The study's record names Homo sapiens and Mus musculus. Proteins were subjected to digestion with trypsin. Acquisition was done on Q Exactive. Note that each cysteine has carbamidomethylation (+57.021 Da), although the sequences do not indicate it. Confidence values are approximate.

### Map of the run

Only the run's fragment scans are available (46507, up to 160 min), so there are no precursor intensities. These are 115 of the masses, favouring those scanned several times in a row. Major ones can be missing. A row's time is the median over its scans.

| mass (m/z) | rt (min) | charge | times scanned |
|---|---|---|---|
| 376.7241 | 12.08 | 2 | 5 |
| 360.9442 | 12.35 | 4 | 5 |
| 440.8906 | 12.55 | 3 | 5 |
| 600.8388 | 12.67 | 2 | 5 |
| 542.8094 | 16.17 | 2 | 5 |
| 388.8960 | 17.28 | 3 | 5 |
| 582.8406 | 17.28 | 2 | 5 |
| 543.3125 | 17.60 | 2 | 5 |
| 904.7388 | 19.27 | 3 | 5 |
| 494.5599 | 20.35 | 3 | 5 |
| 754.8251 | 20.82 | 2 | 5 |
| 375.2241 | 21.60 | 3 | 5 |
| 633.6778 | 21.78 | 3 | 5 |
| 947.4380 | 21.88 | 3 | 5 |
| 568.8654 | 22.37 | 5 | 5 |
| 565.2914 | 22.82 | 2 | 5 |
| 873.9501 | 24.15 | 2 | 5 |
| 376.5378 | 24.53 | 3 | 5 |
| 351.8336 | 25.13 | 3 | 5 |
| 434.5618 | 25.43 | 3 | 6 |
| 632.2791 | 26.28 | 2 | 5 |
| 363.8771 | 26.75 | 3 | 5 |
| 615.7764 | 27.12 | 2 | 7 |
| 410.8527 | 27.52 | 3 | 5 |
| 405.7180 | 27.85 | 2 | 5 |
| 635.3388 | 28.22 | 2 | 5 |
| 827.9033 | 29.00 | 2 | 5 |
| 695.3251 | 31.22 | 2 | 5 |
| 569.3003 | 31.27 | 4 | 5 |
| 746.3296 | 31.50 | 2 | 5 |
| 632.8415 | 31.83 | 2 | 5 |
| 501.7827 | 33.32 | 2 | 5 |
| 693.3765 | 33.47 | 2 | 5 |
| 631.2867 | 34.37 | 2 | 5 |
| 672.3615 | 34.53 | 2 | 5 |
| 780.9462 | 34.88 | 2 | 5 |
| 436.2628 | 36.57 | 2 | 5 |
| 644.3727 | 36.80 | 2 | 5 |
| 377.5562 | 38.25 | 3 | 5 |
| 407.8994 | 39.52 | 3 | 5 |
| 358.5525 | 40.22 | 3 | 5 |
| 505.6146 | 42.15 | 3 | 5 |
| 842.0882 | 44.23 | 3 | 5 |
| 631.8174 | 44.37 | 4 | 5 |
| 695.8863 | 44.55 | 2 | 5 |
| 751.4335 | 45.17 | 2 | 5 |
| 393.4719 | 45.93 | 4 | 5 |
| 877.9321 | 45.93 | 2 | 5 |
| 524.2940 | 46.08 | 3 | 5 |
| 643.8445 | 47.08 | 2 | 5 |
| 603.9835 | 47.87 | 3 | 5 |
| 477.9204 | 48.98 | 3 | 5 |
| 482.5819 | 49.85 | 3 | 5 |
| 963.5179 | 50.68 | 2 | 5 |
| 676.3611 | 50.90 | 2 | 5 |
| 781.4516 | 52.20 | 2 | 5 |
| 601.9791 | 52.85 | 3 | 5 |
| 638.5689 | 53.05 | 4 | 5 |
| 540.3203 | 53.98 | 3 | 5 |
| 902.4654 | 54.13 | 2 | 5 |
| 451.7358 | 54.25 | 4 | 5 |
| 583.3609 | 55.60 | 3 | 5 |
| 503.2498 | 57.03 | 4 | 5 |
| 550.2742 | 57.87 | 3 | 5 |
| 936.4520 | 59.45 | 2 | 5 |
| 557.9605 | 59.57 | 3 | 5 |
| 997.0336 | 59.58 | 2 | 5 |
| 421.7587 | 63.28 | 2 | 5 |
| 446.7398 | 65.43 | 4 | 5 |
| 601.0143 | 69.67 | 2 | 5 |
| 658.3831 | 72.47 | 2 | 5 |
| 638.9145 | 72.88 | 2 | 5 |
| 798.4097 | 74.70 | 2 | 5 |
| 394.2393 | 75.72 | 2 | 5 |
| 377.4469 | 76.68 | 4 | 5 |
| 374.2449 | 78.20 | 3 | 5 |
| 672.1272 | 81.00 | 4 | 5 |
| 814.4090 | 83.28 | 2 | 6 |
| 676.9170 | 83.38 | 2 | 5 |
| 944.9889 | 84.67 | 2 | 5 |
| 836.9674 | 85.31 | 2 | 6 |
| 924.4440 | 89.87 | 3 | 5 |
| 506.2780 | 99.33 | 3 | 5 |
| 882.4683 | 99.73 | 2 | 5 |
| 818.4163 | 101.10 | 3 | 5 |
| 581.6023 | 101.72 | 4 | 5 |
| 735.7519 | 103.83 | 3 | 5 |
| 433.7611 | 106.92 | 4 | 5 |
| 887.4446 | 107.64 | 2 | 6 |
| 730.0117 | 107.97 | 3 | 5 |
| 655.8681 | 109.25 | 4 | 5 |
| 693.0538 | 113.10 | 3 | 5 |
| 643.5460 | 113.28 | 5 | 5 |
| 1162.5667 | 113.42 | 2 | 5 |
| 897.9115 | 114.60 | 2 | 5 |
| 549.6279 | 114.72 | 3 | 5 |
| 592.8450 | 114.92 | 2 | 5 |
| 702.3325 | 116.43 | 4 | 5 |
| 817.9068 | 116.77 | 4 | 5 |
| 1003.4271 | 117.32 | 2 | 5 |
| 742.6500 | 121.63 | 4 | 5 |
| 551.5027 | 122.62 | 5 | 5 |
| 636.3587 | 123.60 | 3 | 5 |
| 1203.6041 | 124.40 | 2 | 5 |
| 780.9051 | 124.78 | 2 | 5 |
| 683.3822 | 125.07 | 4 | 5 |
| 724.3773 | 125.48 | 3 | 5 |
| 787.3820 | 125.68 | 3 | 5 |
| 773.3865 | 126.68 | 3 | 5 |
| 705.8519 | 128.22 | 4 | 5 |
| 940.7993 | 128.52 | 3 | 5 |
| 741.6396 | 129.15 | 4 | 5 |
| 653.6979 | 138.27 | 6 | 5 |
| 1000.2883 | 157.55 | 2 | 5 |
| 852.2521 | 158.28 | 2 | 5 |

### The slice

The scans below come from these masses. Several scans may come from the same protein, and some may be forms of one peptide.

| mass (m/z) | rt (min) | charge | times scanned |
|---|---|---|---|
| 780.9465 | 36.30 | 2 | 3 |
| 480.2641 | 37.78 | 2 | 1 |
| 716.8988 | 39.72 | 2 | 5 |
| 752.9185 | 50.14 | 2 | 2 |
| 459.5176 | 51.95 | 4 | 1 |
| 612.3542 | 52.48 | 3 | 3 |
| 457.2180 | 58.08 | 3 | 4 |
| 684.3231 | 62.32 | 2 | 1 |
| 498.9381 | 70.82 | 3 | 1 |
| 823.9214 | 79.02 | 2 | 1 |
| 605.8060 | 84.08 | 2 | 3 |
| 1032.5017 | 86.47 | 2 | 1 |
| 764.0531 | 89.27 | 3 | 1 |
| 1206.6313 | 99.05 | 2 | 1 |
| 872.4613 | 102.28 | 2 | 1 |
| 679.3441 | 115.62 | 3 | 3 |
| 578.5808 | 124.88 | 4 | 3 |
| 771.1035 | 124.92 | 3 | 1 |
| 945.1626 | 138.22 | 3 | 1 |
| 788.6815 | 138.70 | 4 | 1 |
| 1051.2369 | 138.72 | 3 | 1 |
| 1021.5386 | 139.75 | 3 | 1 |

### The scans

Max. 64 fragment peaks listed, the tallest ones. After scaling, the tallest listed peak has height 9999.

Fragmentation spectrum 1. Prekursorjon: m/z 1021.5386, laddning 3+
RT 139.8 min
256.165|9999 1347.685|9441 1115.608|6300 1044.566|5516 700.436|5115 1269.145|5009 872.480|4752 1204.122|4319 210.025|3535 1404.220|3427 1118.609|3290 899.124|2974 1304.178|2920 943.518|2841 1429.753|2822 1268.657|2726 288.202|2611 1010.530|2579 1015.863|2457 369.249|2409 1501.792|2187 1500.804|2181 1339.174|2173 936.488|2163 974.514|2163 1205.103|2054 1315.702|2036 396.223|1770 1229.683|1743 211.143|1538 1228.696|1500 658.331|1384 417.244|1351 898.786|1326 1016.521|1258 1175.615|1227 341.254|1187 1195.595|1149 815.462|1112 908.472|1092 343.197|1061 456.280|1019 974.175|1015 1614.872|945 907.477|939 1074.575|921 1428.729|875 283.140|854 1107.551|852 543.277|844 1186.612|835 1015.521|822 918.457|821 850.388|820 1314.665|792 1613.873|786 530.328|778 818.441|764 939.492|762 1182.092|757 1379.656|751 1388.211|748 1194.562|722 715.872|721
Best candidate: AAIISAEGDSKAAELIANSLATAGDGLIELR plus a sodium ion in place of a proton (+21.982 Da), site not determined [90%]
Protein: Prohibitin 1 (PHB1, P35232)
Ion assignments:
288.202 y2 +LR
417.244 y3 +E
530.328 y4 +I
700.436 y6 +GL
815.462 y7 +D
872.480 y8 +G
943.518 y9 +A
1044.566 y10 +T
1115.608 y11 +A
1228.696 y12 +L
1315.702 y13 +S
1429.753 y14 +N
1500.804 y15 +A
1613.873 y16 +I
939.492 y18++ +E(na)L
1010.530 y20++ +AA
1074.575 y21++ +K
1175.615 y23++ +DS
1204.122 y24++ +G
1268.657 y25++ +E
1304.178 y26++ +A
1347.685 y27++ +S
1404.220 y28++ +I
936.488 y28+++
974.175 y29+++ +I
256.165 b3 +AAI
369.249 b4 +I
456.280 b5 +S
974.514 b20++
1182.092 b25++
1388.211 b29++
1195.595 y24-NH3++
1339.174 y27-NH3++
1314.665 b28-H2O++
341.254 a4
1015.521 p-H2O+++
1015.863 p-NH3+++
1614.872 y16 isotope

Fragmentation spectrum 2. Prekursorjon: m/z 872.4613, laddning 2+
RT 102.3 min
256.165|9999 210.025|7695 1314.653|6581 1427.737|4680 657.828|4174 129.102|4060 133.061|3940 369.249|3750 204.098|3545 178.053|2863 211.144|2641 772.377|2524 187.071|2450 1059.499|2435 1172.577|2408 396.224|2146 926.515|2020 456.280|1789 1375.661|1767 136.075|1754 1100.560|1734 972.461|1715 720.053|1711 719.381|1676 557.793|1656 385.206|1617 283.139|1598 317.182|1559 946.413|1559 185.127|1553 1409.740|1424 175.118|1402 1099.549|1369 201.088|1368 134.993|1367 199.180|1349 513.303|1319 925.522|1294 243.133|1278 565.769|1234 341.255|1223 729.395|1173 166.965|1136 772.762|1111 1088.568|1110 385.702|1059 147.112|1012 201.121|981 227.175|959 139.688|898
Compared with scan 1, the neutral mass is about 1318.69 Da lighter. The peaks in common include scan 1's b3, b4 and b5.
Best candidate: AAIISAEGDSKAAELIAN [99%]
Protein: Prohibitin 1 (PHB1, P35232)
Ion assignments:
133.061 y1 +N
204.098 y2 +A
317.182 y3 +I
1088.568 y11
1375.661 y14 +SAE
256.165 b3 +AAI
369.249 b4 +I
456.280 b5 +S
557.793 b12++
1314.653 b14 +AE
657.828 b14++
1427.737 b15 +L
187.071 y2-NH3
1409.740 b15-H2O
341.255 a4
185.127 AI internal
199.180 II-CO internal
201.088 AE internal
227.175 II internal
243.133 EL internal
385.206 AAEL internal

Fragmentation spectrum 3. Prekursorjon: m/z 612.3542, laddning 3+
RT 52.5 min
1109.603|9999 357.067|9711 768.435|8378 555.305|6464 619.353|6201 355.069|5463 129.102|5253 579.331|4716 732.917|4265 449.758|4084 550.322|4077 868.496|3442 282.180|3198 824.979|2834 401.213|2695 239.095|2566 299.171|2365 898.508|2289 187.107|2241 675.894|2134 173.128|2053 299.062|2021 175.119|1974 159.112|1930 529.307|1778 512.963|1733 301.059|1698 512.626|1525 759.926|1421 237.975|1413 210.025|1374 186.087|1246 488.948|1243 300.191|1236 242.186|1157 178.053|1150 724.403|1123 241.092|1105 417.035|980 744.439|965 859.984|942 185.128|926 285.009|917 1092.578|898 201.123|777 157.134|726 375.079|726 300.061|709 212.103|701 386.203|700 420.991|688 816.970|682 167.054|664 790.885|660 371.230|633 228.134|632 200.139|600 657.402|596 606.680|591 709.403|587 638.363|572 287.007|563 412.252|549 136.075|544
Best candidate: VSLANLKPNPGSKKPER [99%]
Protein: Large ribosomal subunit protein uL15m (MRPL15, Q9P015)
Ion assignments:
175.119 y1 +R
401.213 y3 +PE
529.307 y4 +K
657.402 y5 +K
744.439 y6 +S
898.508 y8 +PG
449.758 y8++
1109.603 y10 +PN
555.305 y10++
619.353 y11++ +K
675.894 y12++ +L
732.917 y13++ +N
768.435 y14++ +A
512.626 y14+++
824.979 y15++ +L
550.322 y15+++
868.496 y16++ +S
579.331 y16+++
187.107 b2 +VS
300.191 b3 +L
371.230 b4 +A
412.252 b8++
1092.578 y10-NH3
724.403 y13-NH3++
759.926 y14-NH3++
859.984 y16-NH3++
282.180 b3-H2O
709.403 b14-NH3++
159.112 a2
606.680 p-NH3+++
157.134 LA-CO internal
173.128 SL-CO internal
185.128 LA internal
186.087 AN internal
200.139 NL-CO internal
201.123 SL internal
212.103 PN internal
228.134 NL internal
242.186 LK internal
299.171 LAN internal
386.203 SLAN internal
512.963 y14+++ isotope

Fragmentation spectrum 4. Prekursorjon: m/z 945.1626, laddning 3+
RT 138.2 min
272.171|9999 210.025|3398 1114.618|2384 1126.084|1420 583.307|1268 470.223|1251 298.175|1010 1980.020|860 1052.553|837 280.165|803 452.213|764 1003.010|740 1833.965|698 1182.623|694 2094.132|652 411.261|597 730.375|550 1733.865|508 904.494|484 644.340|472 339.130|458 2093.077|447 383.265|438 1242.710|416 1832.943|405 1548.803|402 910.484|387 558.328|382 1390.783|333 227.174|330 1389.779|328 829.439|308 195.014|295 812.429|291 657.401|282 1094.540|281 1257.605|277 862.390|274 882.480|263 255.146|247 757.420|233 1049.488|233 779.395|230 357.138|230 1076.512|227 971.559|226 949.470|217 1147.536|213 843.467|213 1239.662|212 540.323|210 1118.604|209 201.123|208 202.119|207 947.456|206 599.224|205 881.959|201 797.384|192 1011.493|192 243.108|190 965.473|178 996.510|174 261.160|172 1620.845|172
Best candidate: GDPSLLFVNAGMNQFKPIFLGTVDPR [99%]
Protein: Alanine--tRNA ligase, mitochondrial (AARS2, Q5JTZ9)
Ion assignments:
272.171 y2 +PR
644.340 y6
757.420 y7 +L
904.494 y8 +F
1114.618 y10 +PI
1242.710 y11 +K
1389.779 y12 +F
881.959 y15++ +MNQ
910.484 y16++ +G
1003.010 y18++ +NA
1052.553 y19++ +V
1126.084 y20++ +F
1182.623 y21++ +L
357.138 b4
470.223 b5 +L
583.307 b6 +L
730.375 b7 +F
829.439 b8 +V
255.146 y2-NH3
339.130 b4-H2O
452.213 b5-H2O
996.510 b10-H2O
201.123 SL internal
227.174 LL internal
243.108 NQ internal
261.160 LF internal
280.165 PSL-H2O internal
298.175 PSL internal
411.261 PSLL internal
558.328 PSLLF internal
1390.783 y12 isotope

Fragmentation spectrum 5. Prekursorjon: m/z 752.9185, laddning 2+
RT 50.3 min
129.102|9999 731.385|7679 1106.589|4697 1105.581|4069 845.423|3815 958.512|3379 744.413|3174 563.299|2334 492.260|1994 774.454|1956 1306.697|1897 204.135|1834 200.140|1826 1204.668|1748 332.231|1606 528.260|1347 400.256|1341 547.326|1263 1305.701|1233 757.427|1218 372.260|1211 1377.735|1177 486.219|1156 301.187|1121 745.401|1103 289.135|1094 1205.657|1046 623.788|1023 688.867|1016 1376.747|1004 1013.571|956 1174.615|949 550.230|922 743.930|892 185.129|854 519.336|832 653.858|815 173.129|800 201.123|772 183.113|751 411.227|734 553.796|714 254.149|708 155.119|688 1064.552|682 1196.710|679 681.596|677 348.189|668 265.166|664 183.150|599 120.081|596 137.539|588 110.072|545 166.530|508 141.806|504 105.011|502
Best candidate: KATVFLNPAACKGK [99%]
Protein: Acylglycerol kinase, mitochondrial (AGK, Q53H12)
Ion assignments:
204.135 y2 +GK
332.231 y3 +K
492.260 y4 +C
563.299 y5 +A
731.385 y7 +PA
845.423 y8 +N
958.512 y9 +L
1105.581 y10 +F
1204.668 y11 +V
1305.701 y12 +T
1376.747 y13 +A
688.867 y13++
200.140 b2 +KA
301.187 b3 +T
400.256 b4 +V
547.326 b5 +F
774.454 b7 +LN
1013.571 b10 +PAA
129.102 y1-H2O
183.113 b2-NH3
757.427 b7-NH3
372.260 a4
744.413 p-NH3++
173.129 TV-CO internal
201.123 TV internal
289.135 CK internal
528.260 PAACK internal
120.081 imm(F)
1106.589 y10 isotope
1306.697 y12 isotope

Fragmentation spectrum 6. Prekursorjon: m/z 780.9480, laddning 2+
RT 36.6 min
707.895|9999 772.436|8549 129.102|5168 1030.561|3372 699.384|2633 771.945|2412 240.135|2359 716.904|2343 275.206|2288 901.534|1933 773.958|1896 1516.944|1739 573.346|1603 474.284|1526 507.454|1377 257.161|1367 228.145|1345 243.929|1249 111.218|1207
Best candidate: ARFVVEKAEQQKK [99%]
Protein: Prohibitin 1 (PHB1, P35232)
Ion assignments:
275.206 y2 +KK
228.145 b2 +AR
474.284 b4 +FV
573.346 b5 +V
901.534 b8 +EKA
1030.561 b9 +E
707.895 b12++ +QQK
129.102 y1-H2O
699.384 b12-NH3++
771.945 p-H2O++
772.436 p-NH3++
257.161 QK internal

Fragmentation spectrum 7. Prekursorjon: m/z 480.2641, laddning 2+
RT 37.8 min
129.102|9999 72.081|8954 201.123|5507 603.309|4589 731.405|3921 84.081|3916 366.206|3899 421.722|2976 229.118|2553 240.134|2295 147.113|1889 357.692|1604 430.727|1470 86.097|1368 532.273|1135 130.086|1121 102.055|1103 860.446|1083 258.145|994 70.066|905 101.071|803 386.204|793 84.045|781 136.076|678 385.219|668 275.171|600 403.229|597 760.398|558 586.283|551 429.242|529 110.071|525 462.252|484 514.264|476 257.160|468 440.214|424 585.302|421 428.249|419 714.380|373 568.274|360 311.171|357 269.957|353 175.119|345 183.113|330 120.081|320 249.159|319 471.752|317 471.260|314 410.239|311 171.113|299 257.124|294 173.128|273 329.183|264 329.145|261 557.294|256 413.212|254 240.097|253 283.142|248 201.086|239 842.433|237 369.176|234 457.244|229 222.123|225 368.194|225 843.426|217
Best candidate: VEKAEQQK [90%]
Protein: Prohibitin 1 (PHB1, P35232)
Ion assignments:
147.113 y1 +K
275.171 y2 +Q
403.229 y3 +Q
532.273 y4 +E
603.309 y5 +A
731.405 y6 +K
366.206 y6++
860.446 y7 +E
430.727 y7++
229.118 b2 +VE
428.249 b4 +KA
557.294 b5 +E
129.102 y1-H2O
130.086 y1-NH3
257.160 y2-H2O
258.145 y2-NH3
385.219 y3-H2O
386.204 y3-NH3
514.264 y4-H2O
585.302 y5-H2O
586.283 y5-NH3
714.380 y6-NH3
357.692 y6-NH3++
842.433 y7-H2O
843.426 y7-NH3
421.722 y7-H2O++
410.239 b4-H2O
201.123 a2
471.260 p-H2O++
471.752 p-NH3++
201.086 AE internal
257.124 QQ internal
311.171 EKA-H2O internal
329.145 AEQ internal
329.183 EKA internal
72.081 imm(V)
84.045 imm(E-H2O)
84.081 imm(K-NH3)
101.071 imm(Q)
102.055 imm(E)

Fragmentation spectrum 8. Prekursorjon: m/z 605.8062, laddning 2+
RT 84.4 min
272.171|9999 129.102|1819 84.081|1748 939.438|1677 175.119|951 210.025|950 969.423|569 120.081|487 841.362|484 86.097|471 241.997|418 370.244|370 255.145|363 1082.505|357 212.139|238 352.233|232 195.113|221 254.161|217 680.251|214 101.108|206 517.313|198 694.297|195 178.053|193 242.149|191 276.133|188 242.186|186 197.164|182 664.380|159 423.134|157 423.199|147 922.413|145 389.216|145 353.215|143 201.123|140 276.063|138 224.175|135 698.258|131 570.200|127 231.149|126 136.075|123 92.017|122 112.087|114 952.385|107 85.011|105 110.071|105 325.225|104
Best candidate: KLQFFCDPR [99%]
Protein: Acylglycerol kinase, mitochondrial (AGK, Q53H12)
Ion assignments:
175.119 y1 +R
272.171 y2 +P
694.297 y5 +FCD
841.362 y6 +F
969.423 y7 +Q
1082.505 y8 +L
242.186 b2 +KL
370.244 b3 +Q
517.313 b4 +F
664.380 b5 +F
939.438 b7 +CD
254.161 y2-H2O
255.145 y2-NH3
224.175 b2-H2O
352.233 b3-H2O
353.215 b3-NH3
922.413 b7-NH3
101.108 a1
242.149 LQ internal
276.063 CD internal
276.133 QF internal
389.216 LQF internal
423.134 FCD internal
423.199 QFF internal
570.200 FFCD internal
84.081 imm(K-NH3)
86.097 imm(L/I)
112.087 imm(R-NH3)
120.081 imm(F)

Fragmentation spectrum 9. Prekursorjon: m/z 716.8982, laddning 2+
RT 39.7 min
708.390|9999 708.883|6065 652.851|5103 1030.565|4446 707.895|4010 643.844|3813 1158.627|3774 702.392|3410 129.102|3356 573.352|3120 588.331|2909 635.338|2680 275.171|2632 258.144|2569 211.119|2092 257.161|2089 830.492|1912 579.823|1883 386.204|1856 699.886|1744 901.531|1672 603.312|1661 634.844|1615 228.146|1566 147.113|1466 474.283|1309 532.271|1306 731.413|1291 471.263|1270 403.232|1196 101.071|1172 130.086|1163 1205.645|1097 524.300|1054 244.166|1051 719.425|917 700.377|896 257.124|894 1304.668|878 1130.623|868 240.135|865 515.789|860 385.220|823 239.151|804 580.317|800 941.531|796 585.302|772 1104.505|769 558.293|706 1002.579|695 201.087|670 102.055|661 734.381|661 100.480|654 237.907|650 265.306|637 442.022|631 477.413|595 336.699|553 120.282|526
Against scan 6, this peptide measures about 128.10 Da lighter. The peaks in common include scan 6's b2, b4, b5, b8 and b9. Shifted by that mass, divided by the ion's charge: scan 6's b12++ to 643.844 (b11++ here).
Best candidate: ARFVVEKAEQQK [99%]
Protein: Prohibitin 1 (PHB1, P35232)
Ion assignments:
147.113 y1 +K
275.171 y2 +Q
403.232 y3 +Q
532.271 y4 +E
603.312 y5 +A
731.413 y6 +K
1205.645 y10
228.146 b2 +AR
474.283 b4 +FV
573.352 b5 +V
702.392 b6 +E
830.492 b7 +K
901.531 b8 +A
1030.565 b9 +E
515.789 b9++
1158.627 b10 +Q
579.823 b10++
643.844 b11++ +Q
129.102 y1-H2O
130.086 y1-NH3
257.161 y2-H2O
258.144 y2-NH3
385.220 y3-H2O
386.204 y3-NH3
585.302 y5-H2O
471.263 y8-H2O++
211.119 b2-NH3
634.844 b11-H2O++
635.338 b11-NH3++
1002.579 a9
707.895 p-H2O++
708.390 p-NH3++
201.087 AE internal
257.124 QQ internal
101.071 imm(Q)
102.055 imm(E)

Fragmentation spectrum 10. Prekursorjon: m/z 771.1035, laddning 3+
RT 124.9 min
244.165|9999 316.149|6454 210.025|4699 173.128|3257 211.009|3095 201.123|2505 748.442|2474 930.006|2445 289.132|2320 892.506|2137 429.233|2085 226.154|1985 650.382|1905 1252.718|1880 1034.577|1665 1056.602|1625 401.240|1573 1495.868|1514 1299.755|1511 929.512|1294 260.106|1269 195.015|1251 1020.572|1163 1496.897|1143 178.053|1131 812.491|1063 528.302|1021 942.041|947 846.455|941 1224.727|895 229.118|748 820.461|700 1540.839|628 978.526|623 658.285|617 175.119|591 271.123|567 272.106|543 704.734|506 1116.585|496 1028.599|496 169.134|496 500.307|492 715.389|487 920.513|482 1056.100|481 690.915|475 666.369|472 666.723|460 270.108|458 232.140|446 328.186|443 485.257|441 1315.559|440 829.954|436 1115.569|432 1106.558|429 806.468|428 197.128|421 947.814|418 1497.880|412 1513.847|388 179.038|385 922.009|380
Best candidate: SLDIVCKPVPFFLRGQPIPK [90%]
Protein: Large ribosomal subunit protein uL15m (MRPL15, Q9P015)
Ion assignments:
244.165 y2 +PK
1299.755 y11
650.382 y11++
1495.868 y13 +PV
748.442 y13++
812.491 y14++ +K
892.506 y15++ +C
942.041 y16++ +V
1056.100 y18++ +DI
201.123 b2 +SL
316.149 b3 +D
429.233 b4 +I
528.302 b5 +V
929.512 b16++
1034.577 b18++ +PI
226.154 y2-H2O
173.128 a2
401.240 a4
500.307 a5
169.134 PV-CO internal
197.128 PV internal
229.118 LD internal
260.106 VC internal
289.132 CK internal
328.186 DIV internal
485.257 VCKP internal
930.006 b16++ isotope

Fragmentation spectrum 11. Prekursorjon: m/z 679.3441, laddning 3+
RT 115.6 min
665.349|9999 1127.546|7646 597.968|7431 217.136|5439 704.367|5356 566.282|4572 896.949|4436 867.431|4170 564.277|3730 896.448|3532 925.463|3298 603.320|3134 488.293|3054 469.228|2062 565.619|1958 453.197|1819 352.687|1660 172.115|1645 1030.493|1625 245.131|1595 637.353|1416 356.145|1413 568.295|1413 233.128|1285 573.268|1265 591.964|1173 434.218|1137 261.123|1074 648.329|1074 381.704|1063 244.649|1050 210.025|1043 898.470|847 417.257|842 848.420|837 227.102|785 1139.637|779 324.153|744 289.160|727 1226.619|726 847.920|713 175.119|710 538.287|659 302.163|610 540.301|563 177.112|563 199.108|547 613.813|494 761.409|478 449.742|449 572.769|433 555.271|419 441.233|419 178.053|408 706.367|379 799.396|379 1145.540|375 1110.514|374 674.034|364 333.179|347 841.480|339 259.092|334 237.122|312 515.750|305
Best candidate: MLPPEELVPYYTDAKNR [99%]
Protein: Large ribosomal subunit protein uL15m (MRPL15, Q9P015)
Ion assignments:
175.119 y1 +R
289.160 y2 +N
417.257 y3 +K
488.293 y4 +A
244.649 y4++
603.320 y5 +D
302.163 y5++
704.367 y6 +T
352.687 y6++
867.431 y7 +Y
434.218 y7++
1030.493 y8 +Y
515.750 y8++
1127.546 y9 +P
564.277 y9++
1226.619 y10 +V
613.813 y10++
799.396 y13++ +EEL
847.920 y14++ +P
565.619 y14+++
896.448 y15++ +P
597.968 y15+++
245.131 b2 +ML
1110.514 y9-NH3
555.271 y9-H2O++
217.136 a2
199.108 PE-CO internal
227.102 PE internal
233.128 PY-CO internal
259.092 EE internal
261.123 PY internal
324.153 PPE internal
356.145 PEE internal
453.197 PPEE internal
469.228 PEEL internal
566.282 PPEEL internal
568.295 PEELV internal
665.349 PPEELV internal
848.420 y14++ isotope
896.949 y15++ isotope
Probable co-eluting peptide: ETRLVLEVAQHLGESTVR, 3+, precursor 679.71. Ions: y6 648.329, y7 761.409, b7 841.480, y8 898.470, b10 1139.637

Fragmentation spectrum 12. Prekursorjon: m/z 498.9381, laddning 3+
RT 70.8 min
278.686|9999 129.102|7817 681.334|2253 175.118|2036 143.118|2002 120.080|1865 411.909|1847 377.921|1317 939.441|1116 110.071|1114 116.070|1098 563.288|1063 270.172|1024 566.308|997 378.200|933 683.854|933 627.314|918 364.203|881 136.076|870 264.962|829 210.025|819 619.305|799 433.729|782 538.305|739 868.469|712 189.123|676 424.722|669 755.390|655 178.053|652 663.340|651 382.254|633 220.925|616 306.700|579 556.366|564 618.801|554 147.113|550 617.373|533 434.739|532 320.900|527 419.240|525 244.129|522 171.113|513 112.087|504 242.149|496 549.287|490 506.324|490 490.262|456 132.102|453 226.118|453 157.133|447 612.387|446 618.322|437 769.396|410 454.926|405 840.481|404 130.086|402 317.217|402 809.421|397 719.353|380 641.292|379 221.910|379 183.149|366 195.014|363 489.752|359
Compared with scan 8, this peptide measures about 284.19 Da heavier. Shared peaks include that scan's b7 and y1. Moved by the same mass: that scan's y2 to 556.366 (y4 here).
Best candidate: KLQFFCDPRKR [99%]
Protein: Acylglycerol kinase, mitochondrial (AGK, Q53H12)
Ion assignments:
175.118 y1 +R
556.366 y4 +PRK
278.686 y4++
489.752 y7++ +FCD
563.288 y8++ +F
627.314 y9++ +Q
683.854 y10++ +L
939.441 b7
270.172 y4-NH3++
618.801 y9-NH3++
382.254 PRK internal
112.087 imm(R-NH3)
120.080 imm(F)
619.305 y9-NH3++ isotope

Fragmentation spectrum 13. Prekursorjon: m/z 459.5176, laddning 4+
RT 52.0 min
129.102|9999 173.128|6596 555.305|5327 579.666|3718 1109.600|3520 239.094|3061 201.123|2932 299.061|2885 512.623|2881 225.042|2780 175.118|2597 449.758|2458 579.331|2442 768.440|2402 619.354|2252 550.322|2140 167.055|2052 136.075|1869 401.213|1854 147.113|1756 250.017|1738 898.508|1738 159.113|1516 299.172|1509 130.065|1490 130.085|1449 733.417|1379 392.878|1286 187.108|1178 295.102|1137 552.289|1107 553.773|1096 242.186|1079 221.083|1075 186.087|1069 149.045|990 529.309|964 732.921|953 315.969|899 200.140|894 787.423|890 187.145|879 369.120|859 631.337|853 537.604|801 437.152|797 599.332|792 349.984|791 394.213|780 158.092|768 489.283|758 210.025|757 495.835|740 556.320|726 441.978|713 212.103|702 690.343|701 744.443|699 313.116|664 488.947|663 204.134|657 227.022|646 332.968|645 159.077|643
Same neutral mass as scan 3, in a different charge state. The peaks in common include scan 3's y10, y10++, y11++, y13++, y14++, y14+++, y15+++ and y16+++.
Best candidate: VSLANLKPNPGSKKPER [99%]
Protein: Large ribosomal subunit protein uL15m (MRPL15, Q9P015)
Ion assignments:
175.118 y1 +R
401.213 y3 +PE
529.309 y4 +K
898.508 y8
449.758 y8++
1109.600 y10 +PN
555.305 y10++
619.354 y11++ +K
732.921 y13++ +NL
488.947 y13+++
768.440 y14++ +A
512.623 y14+++
550.322 y15+++ +L
579.331 y16+++ +S
187.108 b2 +VS
158.092 y1-NH3
159.113 a2
299.172 LAN internal
489.283 y13+++ isotope
579.666 y16+++ isotope
733.417 y13++ isotope

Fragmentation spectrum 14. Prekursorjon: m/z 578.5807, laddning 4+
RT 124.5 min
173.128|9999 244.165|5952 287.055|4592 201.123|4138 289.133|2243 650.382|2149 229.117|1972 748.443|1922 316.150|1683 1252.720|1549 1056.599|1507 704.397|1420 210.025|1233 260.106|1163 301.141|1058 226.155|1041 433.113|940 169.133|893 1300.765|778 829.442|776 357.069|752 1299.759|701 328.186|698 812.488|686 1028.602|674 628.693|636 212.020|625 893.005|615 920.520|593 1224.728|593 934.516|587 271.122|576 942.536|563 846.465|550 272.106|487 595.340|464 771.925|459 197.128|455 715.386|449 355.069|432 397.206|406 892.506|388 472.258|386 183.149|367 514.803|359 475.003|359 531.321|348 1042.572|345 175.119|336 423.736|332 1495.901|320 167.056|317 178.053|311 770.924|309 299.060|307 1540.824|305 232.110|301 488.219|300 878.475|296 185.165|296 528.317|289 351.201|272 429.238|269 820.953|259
The same neutral mass as scan 10, at another charge and at about the same time. Recurring here: scan 10's b3, b4, y2, y11, y11++, y13++, y14++ and y15++.
Best candidate: SLDIVCKPVPFFLRGQPIPK [90%]
Protein: Large ribosomal subunit protein uL15m (MRPL15, Q9P015)
Ion assignments:
244.165 y2 +PK
528.317 y9++
1299.759 y11 +PF
650.382 y11++
748.443 y13++ +PV
812.488 y14++ +K
892.506 y15++ +C
595.340 y15+++
704.397 y18+++ +DIV
201.123 b2 +SL
316.150 b3 +D
429.238 b4 +I
226.155 y2-H2O
173.128 a2
169.133 PV-CO internal
197.128 PV internal
229.117 LD internal
232.110 VC-CO internal
260.106 VC internal
289.133 CK internal
328.186 DIV internal
488.219 DIVC internal
893.005 y15++ isotope
1300.765 y11 isotope

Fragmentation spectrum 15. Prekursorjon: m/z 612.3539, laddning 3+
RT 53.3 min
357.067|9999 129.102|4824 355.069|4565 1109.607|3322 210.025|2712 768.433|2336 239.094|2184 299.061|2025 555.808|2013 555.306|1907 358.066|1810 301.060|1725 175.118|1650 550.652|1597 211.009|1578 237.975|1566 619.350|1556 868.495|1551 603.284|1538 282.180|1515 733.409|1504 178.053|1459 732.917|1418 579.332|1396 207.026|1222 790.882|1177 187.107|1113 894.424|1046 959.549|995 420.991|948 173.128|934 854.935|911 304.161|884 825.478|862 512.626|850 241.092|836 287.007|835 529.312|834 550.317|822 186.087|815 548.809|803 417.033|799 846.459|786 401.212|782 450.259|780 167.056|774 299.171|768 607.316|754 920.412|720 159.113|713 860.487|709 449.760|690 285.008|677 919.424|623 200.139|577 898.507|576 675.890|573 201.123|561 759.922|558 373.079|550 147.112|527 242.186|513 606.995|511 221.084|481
The same precursor as scan 3. Shared peaks include that scan's y11++, y12++, y13++, y14++, y14+++, y15+++, y16++ and y16+++.
Best candidate: VSLANLKPNPGSKKPER [99%]
Protein: Large ribosomal subunit protein uL15m (MRPL15, Q9P015)
Ion assignments:
175.118 y1 +R
304.161 y2 +E
401.212 y3 +P
529.312 y4 +K
898.507 y8
449.760 y8++
1109.607 y10 +PN
555.306 y10++
619.350 y11++ +K
675.890 y12++ +L
732.917 y13++ +N
768.433 y14++ +A
512.626 y14+++
550.317 y15+++ +L
868.495 y16++ +S
579.332 y16+++
187.107 b2 +VS
759.922 y14-NH3++
282.180 b3-H2O
159.113 a2
299.171 LAN internal
450.259 y8++ isotope
550.652 y15+++ isotope
555.808 y10++ isotope

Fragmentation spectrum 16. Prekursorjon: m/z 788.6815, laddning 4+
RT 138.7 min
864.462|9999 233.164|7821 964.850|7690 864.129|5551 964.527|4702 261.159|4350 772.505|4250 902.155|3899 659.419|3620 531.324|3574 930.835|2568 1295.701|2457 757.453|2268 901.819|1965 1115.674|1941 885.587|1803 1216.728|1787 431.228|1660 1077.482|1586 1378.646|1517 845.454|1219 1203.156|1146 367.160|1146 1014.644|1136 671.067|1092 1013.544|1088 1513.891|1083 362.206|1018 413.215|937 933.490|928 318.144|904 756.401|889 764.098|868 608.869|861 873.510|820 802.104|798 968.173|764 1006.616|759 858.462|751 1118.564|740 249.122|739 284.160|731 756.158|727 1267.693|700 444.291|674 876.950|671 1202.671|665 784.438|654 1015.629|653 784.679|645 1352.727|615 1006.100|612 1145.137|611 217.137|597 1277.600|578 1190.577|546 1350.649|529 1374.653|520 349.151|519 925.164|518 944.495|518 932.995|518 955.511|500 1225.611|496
Best candidate: IFTSIGEDYDERVLPSITTEILKSVVAR [99%]
Protein: Prohibitin 1 (PHB1, P35232)
Ion assignments:
444.291 y4
531.324 y5 +S
659.419 y6 +K
772.505 y7 +L
885.587 y8 +I
1014.644 y9 +E
1115.674 y10 +T
1216.728 y11 +T
608.869 y11++
1513.891 y14 +PSI
757.453 y14++
1006.100 y18++
671.067 y18+++
1145.137 y20++ +YD
1202.671 y21++ +D
802.104 y21+++
1295.701 y23++ +GE
864.129 y23+++
901.819 y24+++ +I
930.835 y25+++ +S
964.527 y26+++ +T
1013.544 y27+++ +F
261.159 b2 +IF
362.206 b3 +T
431.228 b4-H2O
233.164 a2
249.122 FT internal
864.462 y23+++ isotope
902.155 y24+++ isotope

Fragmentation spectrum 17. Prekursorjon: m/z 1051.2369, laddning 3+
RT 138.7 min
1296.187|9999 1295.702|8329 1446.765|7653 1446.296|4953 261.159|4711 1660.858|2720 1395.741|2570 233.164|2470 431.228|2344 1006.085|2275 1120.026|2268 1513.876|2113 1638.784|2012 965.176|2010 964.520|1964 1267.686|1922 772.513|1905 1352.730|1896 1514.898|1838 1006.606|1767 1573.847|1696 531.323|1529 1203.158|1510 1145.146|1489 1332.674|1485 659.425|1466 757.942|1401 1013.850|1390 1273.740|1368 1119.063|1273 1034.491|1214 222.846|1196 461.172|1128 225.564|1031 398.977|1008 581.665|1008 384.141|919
Same neutral mass as scan 16, in a different charge state and at about the same time. Recurring here: that scan's y5, y6, y7, y14, y18++, y20++, y23++ and y26+++.
Best candidate: IFTSIGEDYDERVLPSITTEILKSVVAR [90%]
Protein: Prohibitin 1 (PHB1, P35232)
Ion assignments:
531.323 y5
659.425 y6 +K
772.513 y7 +L
1513.876 y14
1006.085 y18++
1145.146 y20++ +YD
1295.702 y23++ +GED
1395.741 y25++ +SI
1446.296 y26++ +T
964.520 y26+++
261.159 b2 +IF
1638.784 b14
431.228 b4-H2O
233.164 a2

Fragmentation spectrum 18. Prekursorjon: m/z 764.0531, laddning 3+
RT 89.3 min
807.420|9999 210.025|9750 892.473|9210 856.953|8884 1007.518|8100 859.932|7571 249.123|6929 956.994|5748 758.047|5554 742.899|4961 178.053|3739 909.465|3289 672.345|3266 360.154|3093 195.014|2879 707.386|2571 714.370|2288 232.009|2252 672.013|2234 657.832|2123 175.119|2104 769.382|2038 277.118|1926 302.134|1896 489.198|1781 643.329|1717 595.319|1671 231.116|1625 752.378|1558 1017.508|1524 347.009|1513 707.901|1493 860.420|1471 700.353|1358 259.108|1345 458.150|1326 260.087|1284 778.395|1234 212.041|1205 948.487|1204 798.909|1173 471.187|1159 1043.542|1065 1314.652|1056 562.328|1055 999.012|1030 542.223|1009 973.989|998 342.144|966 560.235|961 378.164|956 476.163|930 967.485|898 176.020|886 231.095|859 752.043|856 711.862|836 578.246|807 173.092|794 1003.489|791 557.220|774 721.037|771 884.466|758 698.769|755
Best candidate: EFTEAVEAKQVAQQEAERAR [90%]
Protein: Prohibitin 1 (PHB1, P35232)
Ion assignments:
175.119 y1 +R
643.329 y11++
707.386 y12++ +K
742.899 y13++ +A
807.420 y14++ +E
856.953 y15++ +V
892.473 y16++ +A
956.994 y17++ +E
1007.518 y18++ +T
672.013 y18+++
721.037 y19+++ +F
277.118 b2 +EF
378.164 b3 +T
578.246 b5 +EA
798.909 y14-NH3++
948.487 y17-NH3++
999.012 y18-NH3++
259.108 b2-H2O
360.154 b3-H2O
489.198 b4-H2O
560.235 b5-H2O
249.123 a2
758.047 p-H2O+++
231.095 TE internal
302.134 TEA internal
672.345 y18+++ isotope
Probable co-eluting peptide: SGDSEVYQLGDVSQKTTWHR, 3+, precursor 765.03. Ions: b3 260.087, b5 476.163, y5 700.353, y8 1043.542, y11 1314.652

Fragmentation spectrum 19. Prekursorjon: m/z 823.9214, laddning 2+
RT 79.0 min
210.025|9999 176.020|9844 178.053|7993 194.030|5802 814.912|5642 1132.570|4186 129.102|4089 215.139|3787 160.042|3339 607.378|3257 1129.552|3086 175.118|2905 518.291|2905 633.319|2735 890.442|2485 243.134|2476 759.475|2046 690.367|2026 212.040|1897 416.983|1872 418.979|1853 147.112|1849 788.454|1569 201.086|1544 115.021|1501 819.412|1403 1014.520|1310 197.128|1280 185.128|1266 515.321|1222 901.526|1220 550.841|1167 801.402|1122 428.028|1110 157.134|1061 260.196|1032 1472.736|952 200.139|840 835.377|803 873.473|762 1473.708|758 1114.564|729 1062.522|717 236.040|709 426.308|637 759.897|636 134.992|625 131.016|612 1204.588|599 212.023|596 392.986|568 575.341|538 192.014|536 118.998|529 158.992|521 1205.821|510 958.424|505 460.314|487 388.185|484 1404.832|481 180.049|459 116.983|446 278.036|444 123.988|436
Best candidate: ELVSRQVSDDLTER [90%]
Protein: Prohibitin 1 (PHB1, P35232)
Ion assignments:
175.118 y1 +R
518.291 y4 +LTE
633.319 y5 +D
835.377 y7 +SD
243.134 b2 +EL
1014.520 b9
1129.552 b10 +D
1472.736 b13 +LTE
388.185 y3-NH3
215.139 a2
814.912 p-H2O++

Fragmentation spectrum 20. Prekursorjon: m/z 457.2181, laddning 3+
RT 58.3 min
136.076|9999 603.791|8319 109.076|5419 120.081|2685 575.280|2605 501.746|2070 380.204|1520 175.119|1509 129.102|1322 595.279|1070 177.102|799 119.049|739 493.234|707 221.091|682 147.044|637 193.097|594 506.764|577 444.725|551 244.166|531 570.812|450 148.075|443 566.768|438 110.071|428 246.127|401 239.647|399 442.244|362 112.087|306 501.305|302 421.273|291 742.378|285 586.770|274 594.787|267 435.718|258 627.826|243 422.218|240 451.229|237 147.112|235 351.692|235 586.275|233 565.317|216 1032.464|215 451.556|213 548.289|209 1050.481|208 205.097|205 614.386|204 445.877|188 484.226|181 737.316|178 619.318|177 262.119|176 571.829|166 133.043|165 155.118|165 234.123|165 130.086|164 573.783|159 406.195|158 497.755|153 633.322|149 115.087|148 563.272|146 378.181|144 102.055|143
Best candidate: YGFNEGHSFRR [99%]
Protein: Large ribosomal subunit protein uL15m (MRPL15, Q9P015)
Ion assignments:
175.119 y1 +R
239.647 y3++ +FR
565.317 y4 +S
351.692 y5++ +H
380.204 y6++ +G
444.725 y7++ +E
501.746 y8++ +N
575.280 y9++ +F
603.791 y10++ +G
221.091 b2 +YG
548.289 y4-NH3
742.378 y6-NH3
435.718 y7-H2O++
493.234 y8-NH3++
566.768 y9-NH3++
594.787 y10-H2O++
595.279 y10-NH3++
193.097 a2
177.102 GF-CO internal
205.097 GF internal
234.123 FN-CO internal
262.119 FN internal
102.055 imm(E)
110.071 imm(H)
112.087 imm(R-NH3)
120.081 imm(F)
136.076 imm(Y)

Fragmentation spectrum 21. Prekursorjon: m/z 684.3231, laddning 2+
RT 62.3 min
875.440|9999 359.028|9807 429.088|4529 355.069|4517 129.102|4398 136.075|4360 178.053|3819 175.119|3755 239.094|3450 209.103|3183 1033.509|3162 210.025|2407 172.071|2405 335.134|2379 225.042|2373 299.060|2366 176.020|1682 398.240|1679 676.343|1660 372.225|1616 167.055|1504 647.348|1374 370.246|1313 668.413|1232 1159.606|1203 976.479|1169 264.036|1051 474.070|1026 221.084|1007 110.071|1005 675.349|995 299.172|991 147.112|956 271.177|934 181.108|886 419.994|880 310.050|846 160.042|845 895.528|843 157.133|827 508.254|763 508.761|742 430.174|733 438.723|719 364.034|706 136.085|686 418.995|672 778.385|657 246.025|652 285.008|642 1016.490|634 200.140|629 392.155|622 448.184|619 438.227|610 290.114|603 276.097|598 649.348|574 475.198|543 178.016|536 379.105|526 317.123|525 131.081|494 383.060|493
Best candidate: NGYGTPMTSNAVR [99%]
Protein: Junctional adhesion molecule A (F11R, Q9Y624)
Ion assignments:
175.119 y1 +R
647.348 y6
778.385 y7 +M
875.440 y8 +P
438.227 y8++
976.479 y9 +T
1033.509 y10 +G
172.071 b2 +NG
335.134 b3 +Y
392.155 b4 +G
1016.490 y10-NH3
508.254 y10-H2O++
317.123 b3-H2O
475.198 b5-H2O
136.075 imm(Y)

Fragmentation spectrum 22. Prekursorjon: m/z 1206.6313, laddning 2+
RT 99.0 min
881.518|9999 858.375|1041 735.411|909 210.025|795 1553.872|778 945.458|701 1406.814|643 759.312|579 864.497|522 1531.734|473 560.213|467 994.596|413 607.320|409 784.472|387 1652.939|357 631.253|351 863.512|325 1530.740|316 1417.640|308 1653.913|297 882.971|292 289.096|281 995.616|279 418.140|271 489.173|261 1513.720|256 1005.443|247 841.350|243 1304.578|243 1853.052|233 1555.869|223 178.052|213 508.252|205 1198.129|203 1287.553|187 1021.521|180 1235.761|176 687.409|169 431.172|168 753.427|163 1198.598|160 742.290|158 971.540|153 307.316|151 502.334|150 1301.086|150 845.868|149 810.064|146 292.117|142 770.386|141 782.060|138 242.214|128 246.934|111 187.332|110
Best candidate: AACQEAQVFGNQLIPPNAQVKK with an M+1 precursor [99%]
Protein: Acylglycerol kinase, mitochondrial (AGK, Q53H12)
Ion assignments:
502.334 y4
687.409 y6 +NA
784.472 y7 +P
881.518 y8 +P
994.596 y9 +I
1235.761 y11 +QL
1406.814 y13 +GN
1553.872 y14 +F
1652.939 y15 +V
431.172 b4
560.213 b5 +E
631.253 b6 +A
759.312 b7 +Q
858.375 b8 +V
1005.443 b9 +F
1304.578 b12 +GNQ
1417.640 b13 +L
1530.740 b14 +I
864.497 y8-NH3
742.290 b7-NH3
841.350 b8-NH3
1287.553 b12-NH3
1513.720 b14-NH3
289.096 CQ internal
418.140 CQE internal
489.173 ACQE internal
508.252 PPNAQ internal
607.320 PPNAQV internal
1531.734 b14 isotope

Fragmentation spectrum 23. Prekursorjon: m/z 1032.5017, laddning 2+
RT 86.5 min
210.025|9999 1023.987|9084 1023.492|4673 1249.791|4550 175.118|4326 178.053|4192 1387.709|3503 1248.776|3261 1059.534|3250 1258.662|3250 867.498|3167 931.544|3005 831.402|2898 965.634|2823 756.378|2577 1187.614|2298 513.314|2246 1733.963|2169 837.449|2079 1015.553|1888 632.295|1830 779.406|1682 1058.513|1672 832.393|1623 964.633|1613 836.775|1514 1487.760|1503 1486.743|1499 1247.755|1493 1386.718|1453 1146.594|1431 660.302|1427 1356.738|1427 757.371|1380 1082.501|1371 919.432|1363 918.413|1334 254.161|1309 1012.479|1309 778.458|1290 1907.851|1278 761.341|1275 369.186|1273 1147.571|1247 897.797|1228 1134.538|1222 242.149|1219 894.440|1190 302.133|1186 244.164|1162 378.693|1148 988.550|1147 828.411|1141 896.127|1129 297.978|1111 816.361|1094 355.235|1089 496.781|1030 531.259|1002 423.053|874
Against scan 18, the neutral mass is about 226.15 Da lighter. Shared peaks include scan 18's y1. Moved by the same mass, divided by the ion's charge: scan 18's y16++ to 779.406 (y14++ here), y18++ to 894.440 (y16++ here).
Best candidate: EFTEAVEAKQ(deam)VAQQEAER [75%] or EFTEAVEAKQVAQ(deam)QEAER [20%]
Same sequence; the site is what is uncertain.
Protein: Prohibitin 1 (PHB1, P35232)
Ion assignments, taking the likeliest candidate:
175.118 y1 +R
632.295 y5
831.402 y7 +AQ
1059.534 y9 +Q(deam)V
1187.614 y10 +K
1258.662 y11 +A
1387.709 y12 +E
1486.743 y13 +V
779.406 y14++ +A
894.440 y16++ +TE
1134.538 b10
1023.492 p-H2O++
1023.987 p-NH3++

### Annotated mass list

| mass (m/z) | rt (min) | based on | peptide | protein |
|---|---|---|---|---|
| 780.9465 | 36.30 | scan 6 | ARFVVEKAEQQKK | PHB1 |
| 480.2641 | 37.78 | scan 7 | VEKAEQQK | PHB1 |
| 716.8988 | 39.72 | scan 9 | ARFVVEKAEQQK | PHB1 |
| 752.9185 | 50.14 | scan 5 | KATVFLNPAACKGK | AGK |
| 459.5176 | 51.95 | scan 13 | VSLANLKPNPGSKKPER | MRPL15 |
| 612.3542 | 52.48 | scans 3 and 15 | VSLANLKPNPGSKKPER | MRPL15 |
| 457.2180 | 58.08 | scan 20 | YGFNEGHSFRR | MRPL15 |
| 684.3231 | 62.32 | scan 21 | NGYGTPMTSNAVR | F11R |
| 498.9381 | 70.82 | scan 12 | KLQFFCDPRKR | AGK |
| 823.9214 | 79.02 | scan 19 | ELVSRQVSDDLTER | PHB1 |
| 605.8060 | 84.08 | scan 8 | KLQFFCDPR | AGK |
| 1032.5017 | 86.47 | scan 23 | EFTEAVEAKQ(deam)VAQQEAER (site uncertain) | PHB1 |
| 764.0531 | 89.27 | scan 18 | EFTEAVEAKQVAQQEAERAR | PHB1 |
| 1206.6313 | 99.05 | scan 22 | AACQEAQVFGNQLIPPNAQVKK with an M+1 precursor | AGK |
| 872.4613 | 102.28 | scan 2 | AAIISAEGDSKAAELIAN | PHB1 |
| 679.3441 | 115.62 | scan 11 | MLPPEELVPYYTDAKNR | MRPL15 |
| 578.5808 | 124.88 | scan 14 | SLDIVCKPVPFFLRGQPIPK | MRPL15 |
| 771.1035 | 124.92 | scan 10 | SLDIVCKPVPFFLRGQPIPK | MRPL15 |
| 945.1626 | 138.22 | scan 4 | GDPSLLFVNAGMNQFKPIFLGTVDPR | AARS2 |
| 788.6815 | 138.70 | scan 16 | IFTSIGEDYDERVLPSITTEILKSVVAR | PHB1 |
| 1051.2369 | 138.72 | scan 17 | IFTSIGEDYDERVLPSITTEILKSVVAR | PHB1 |
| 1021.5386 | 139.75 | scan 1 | AAIISAEGDSKAAELIANSLATAGDGLIELR with a sodium ion in place of a proton (+21.982 Da); the site is not settled | PHB1 |

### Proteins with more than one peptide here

- Scans 1, 2, 6, 7, 9, 16, 17, 18, 19 and 23: 9 peptides of Prohibitin 1 (PHB1, P35232). These scans cover residues 106-133, 144-157 and 178-239 of its 272 residues.
- Scans 3, 10, 11, 13, 14, 15 and 20: 4 peptides of Large ribosomal subunit protein uL15m (MRPL15, Q9P015). These scans cover residues 22-38, 81-91, 183-202 and 204-220 of its 296 residues.
- Scans 5, 8, 12 and 22: 4 peptides of Acylglycerol kinase, mitochondrial (AGK, Q53H12). These scans cover residues 41-75 and 403-413 of its 422 residues.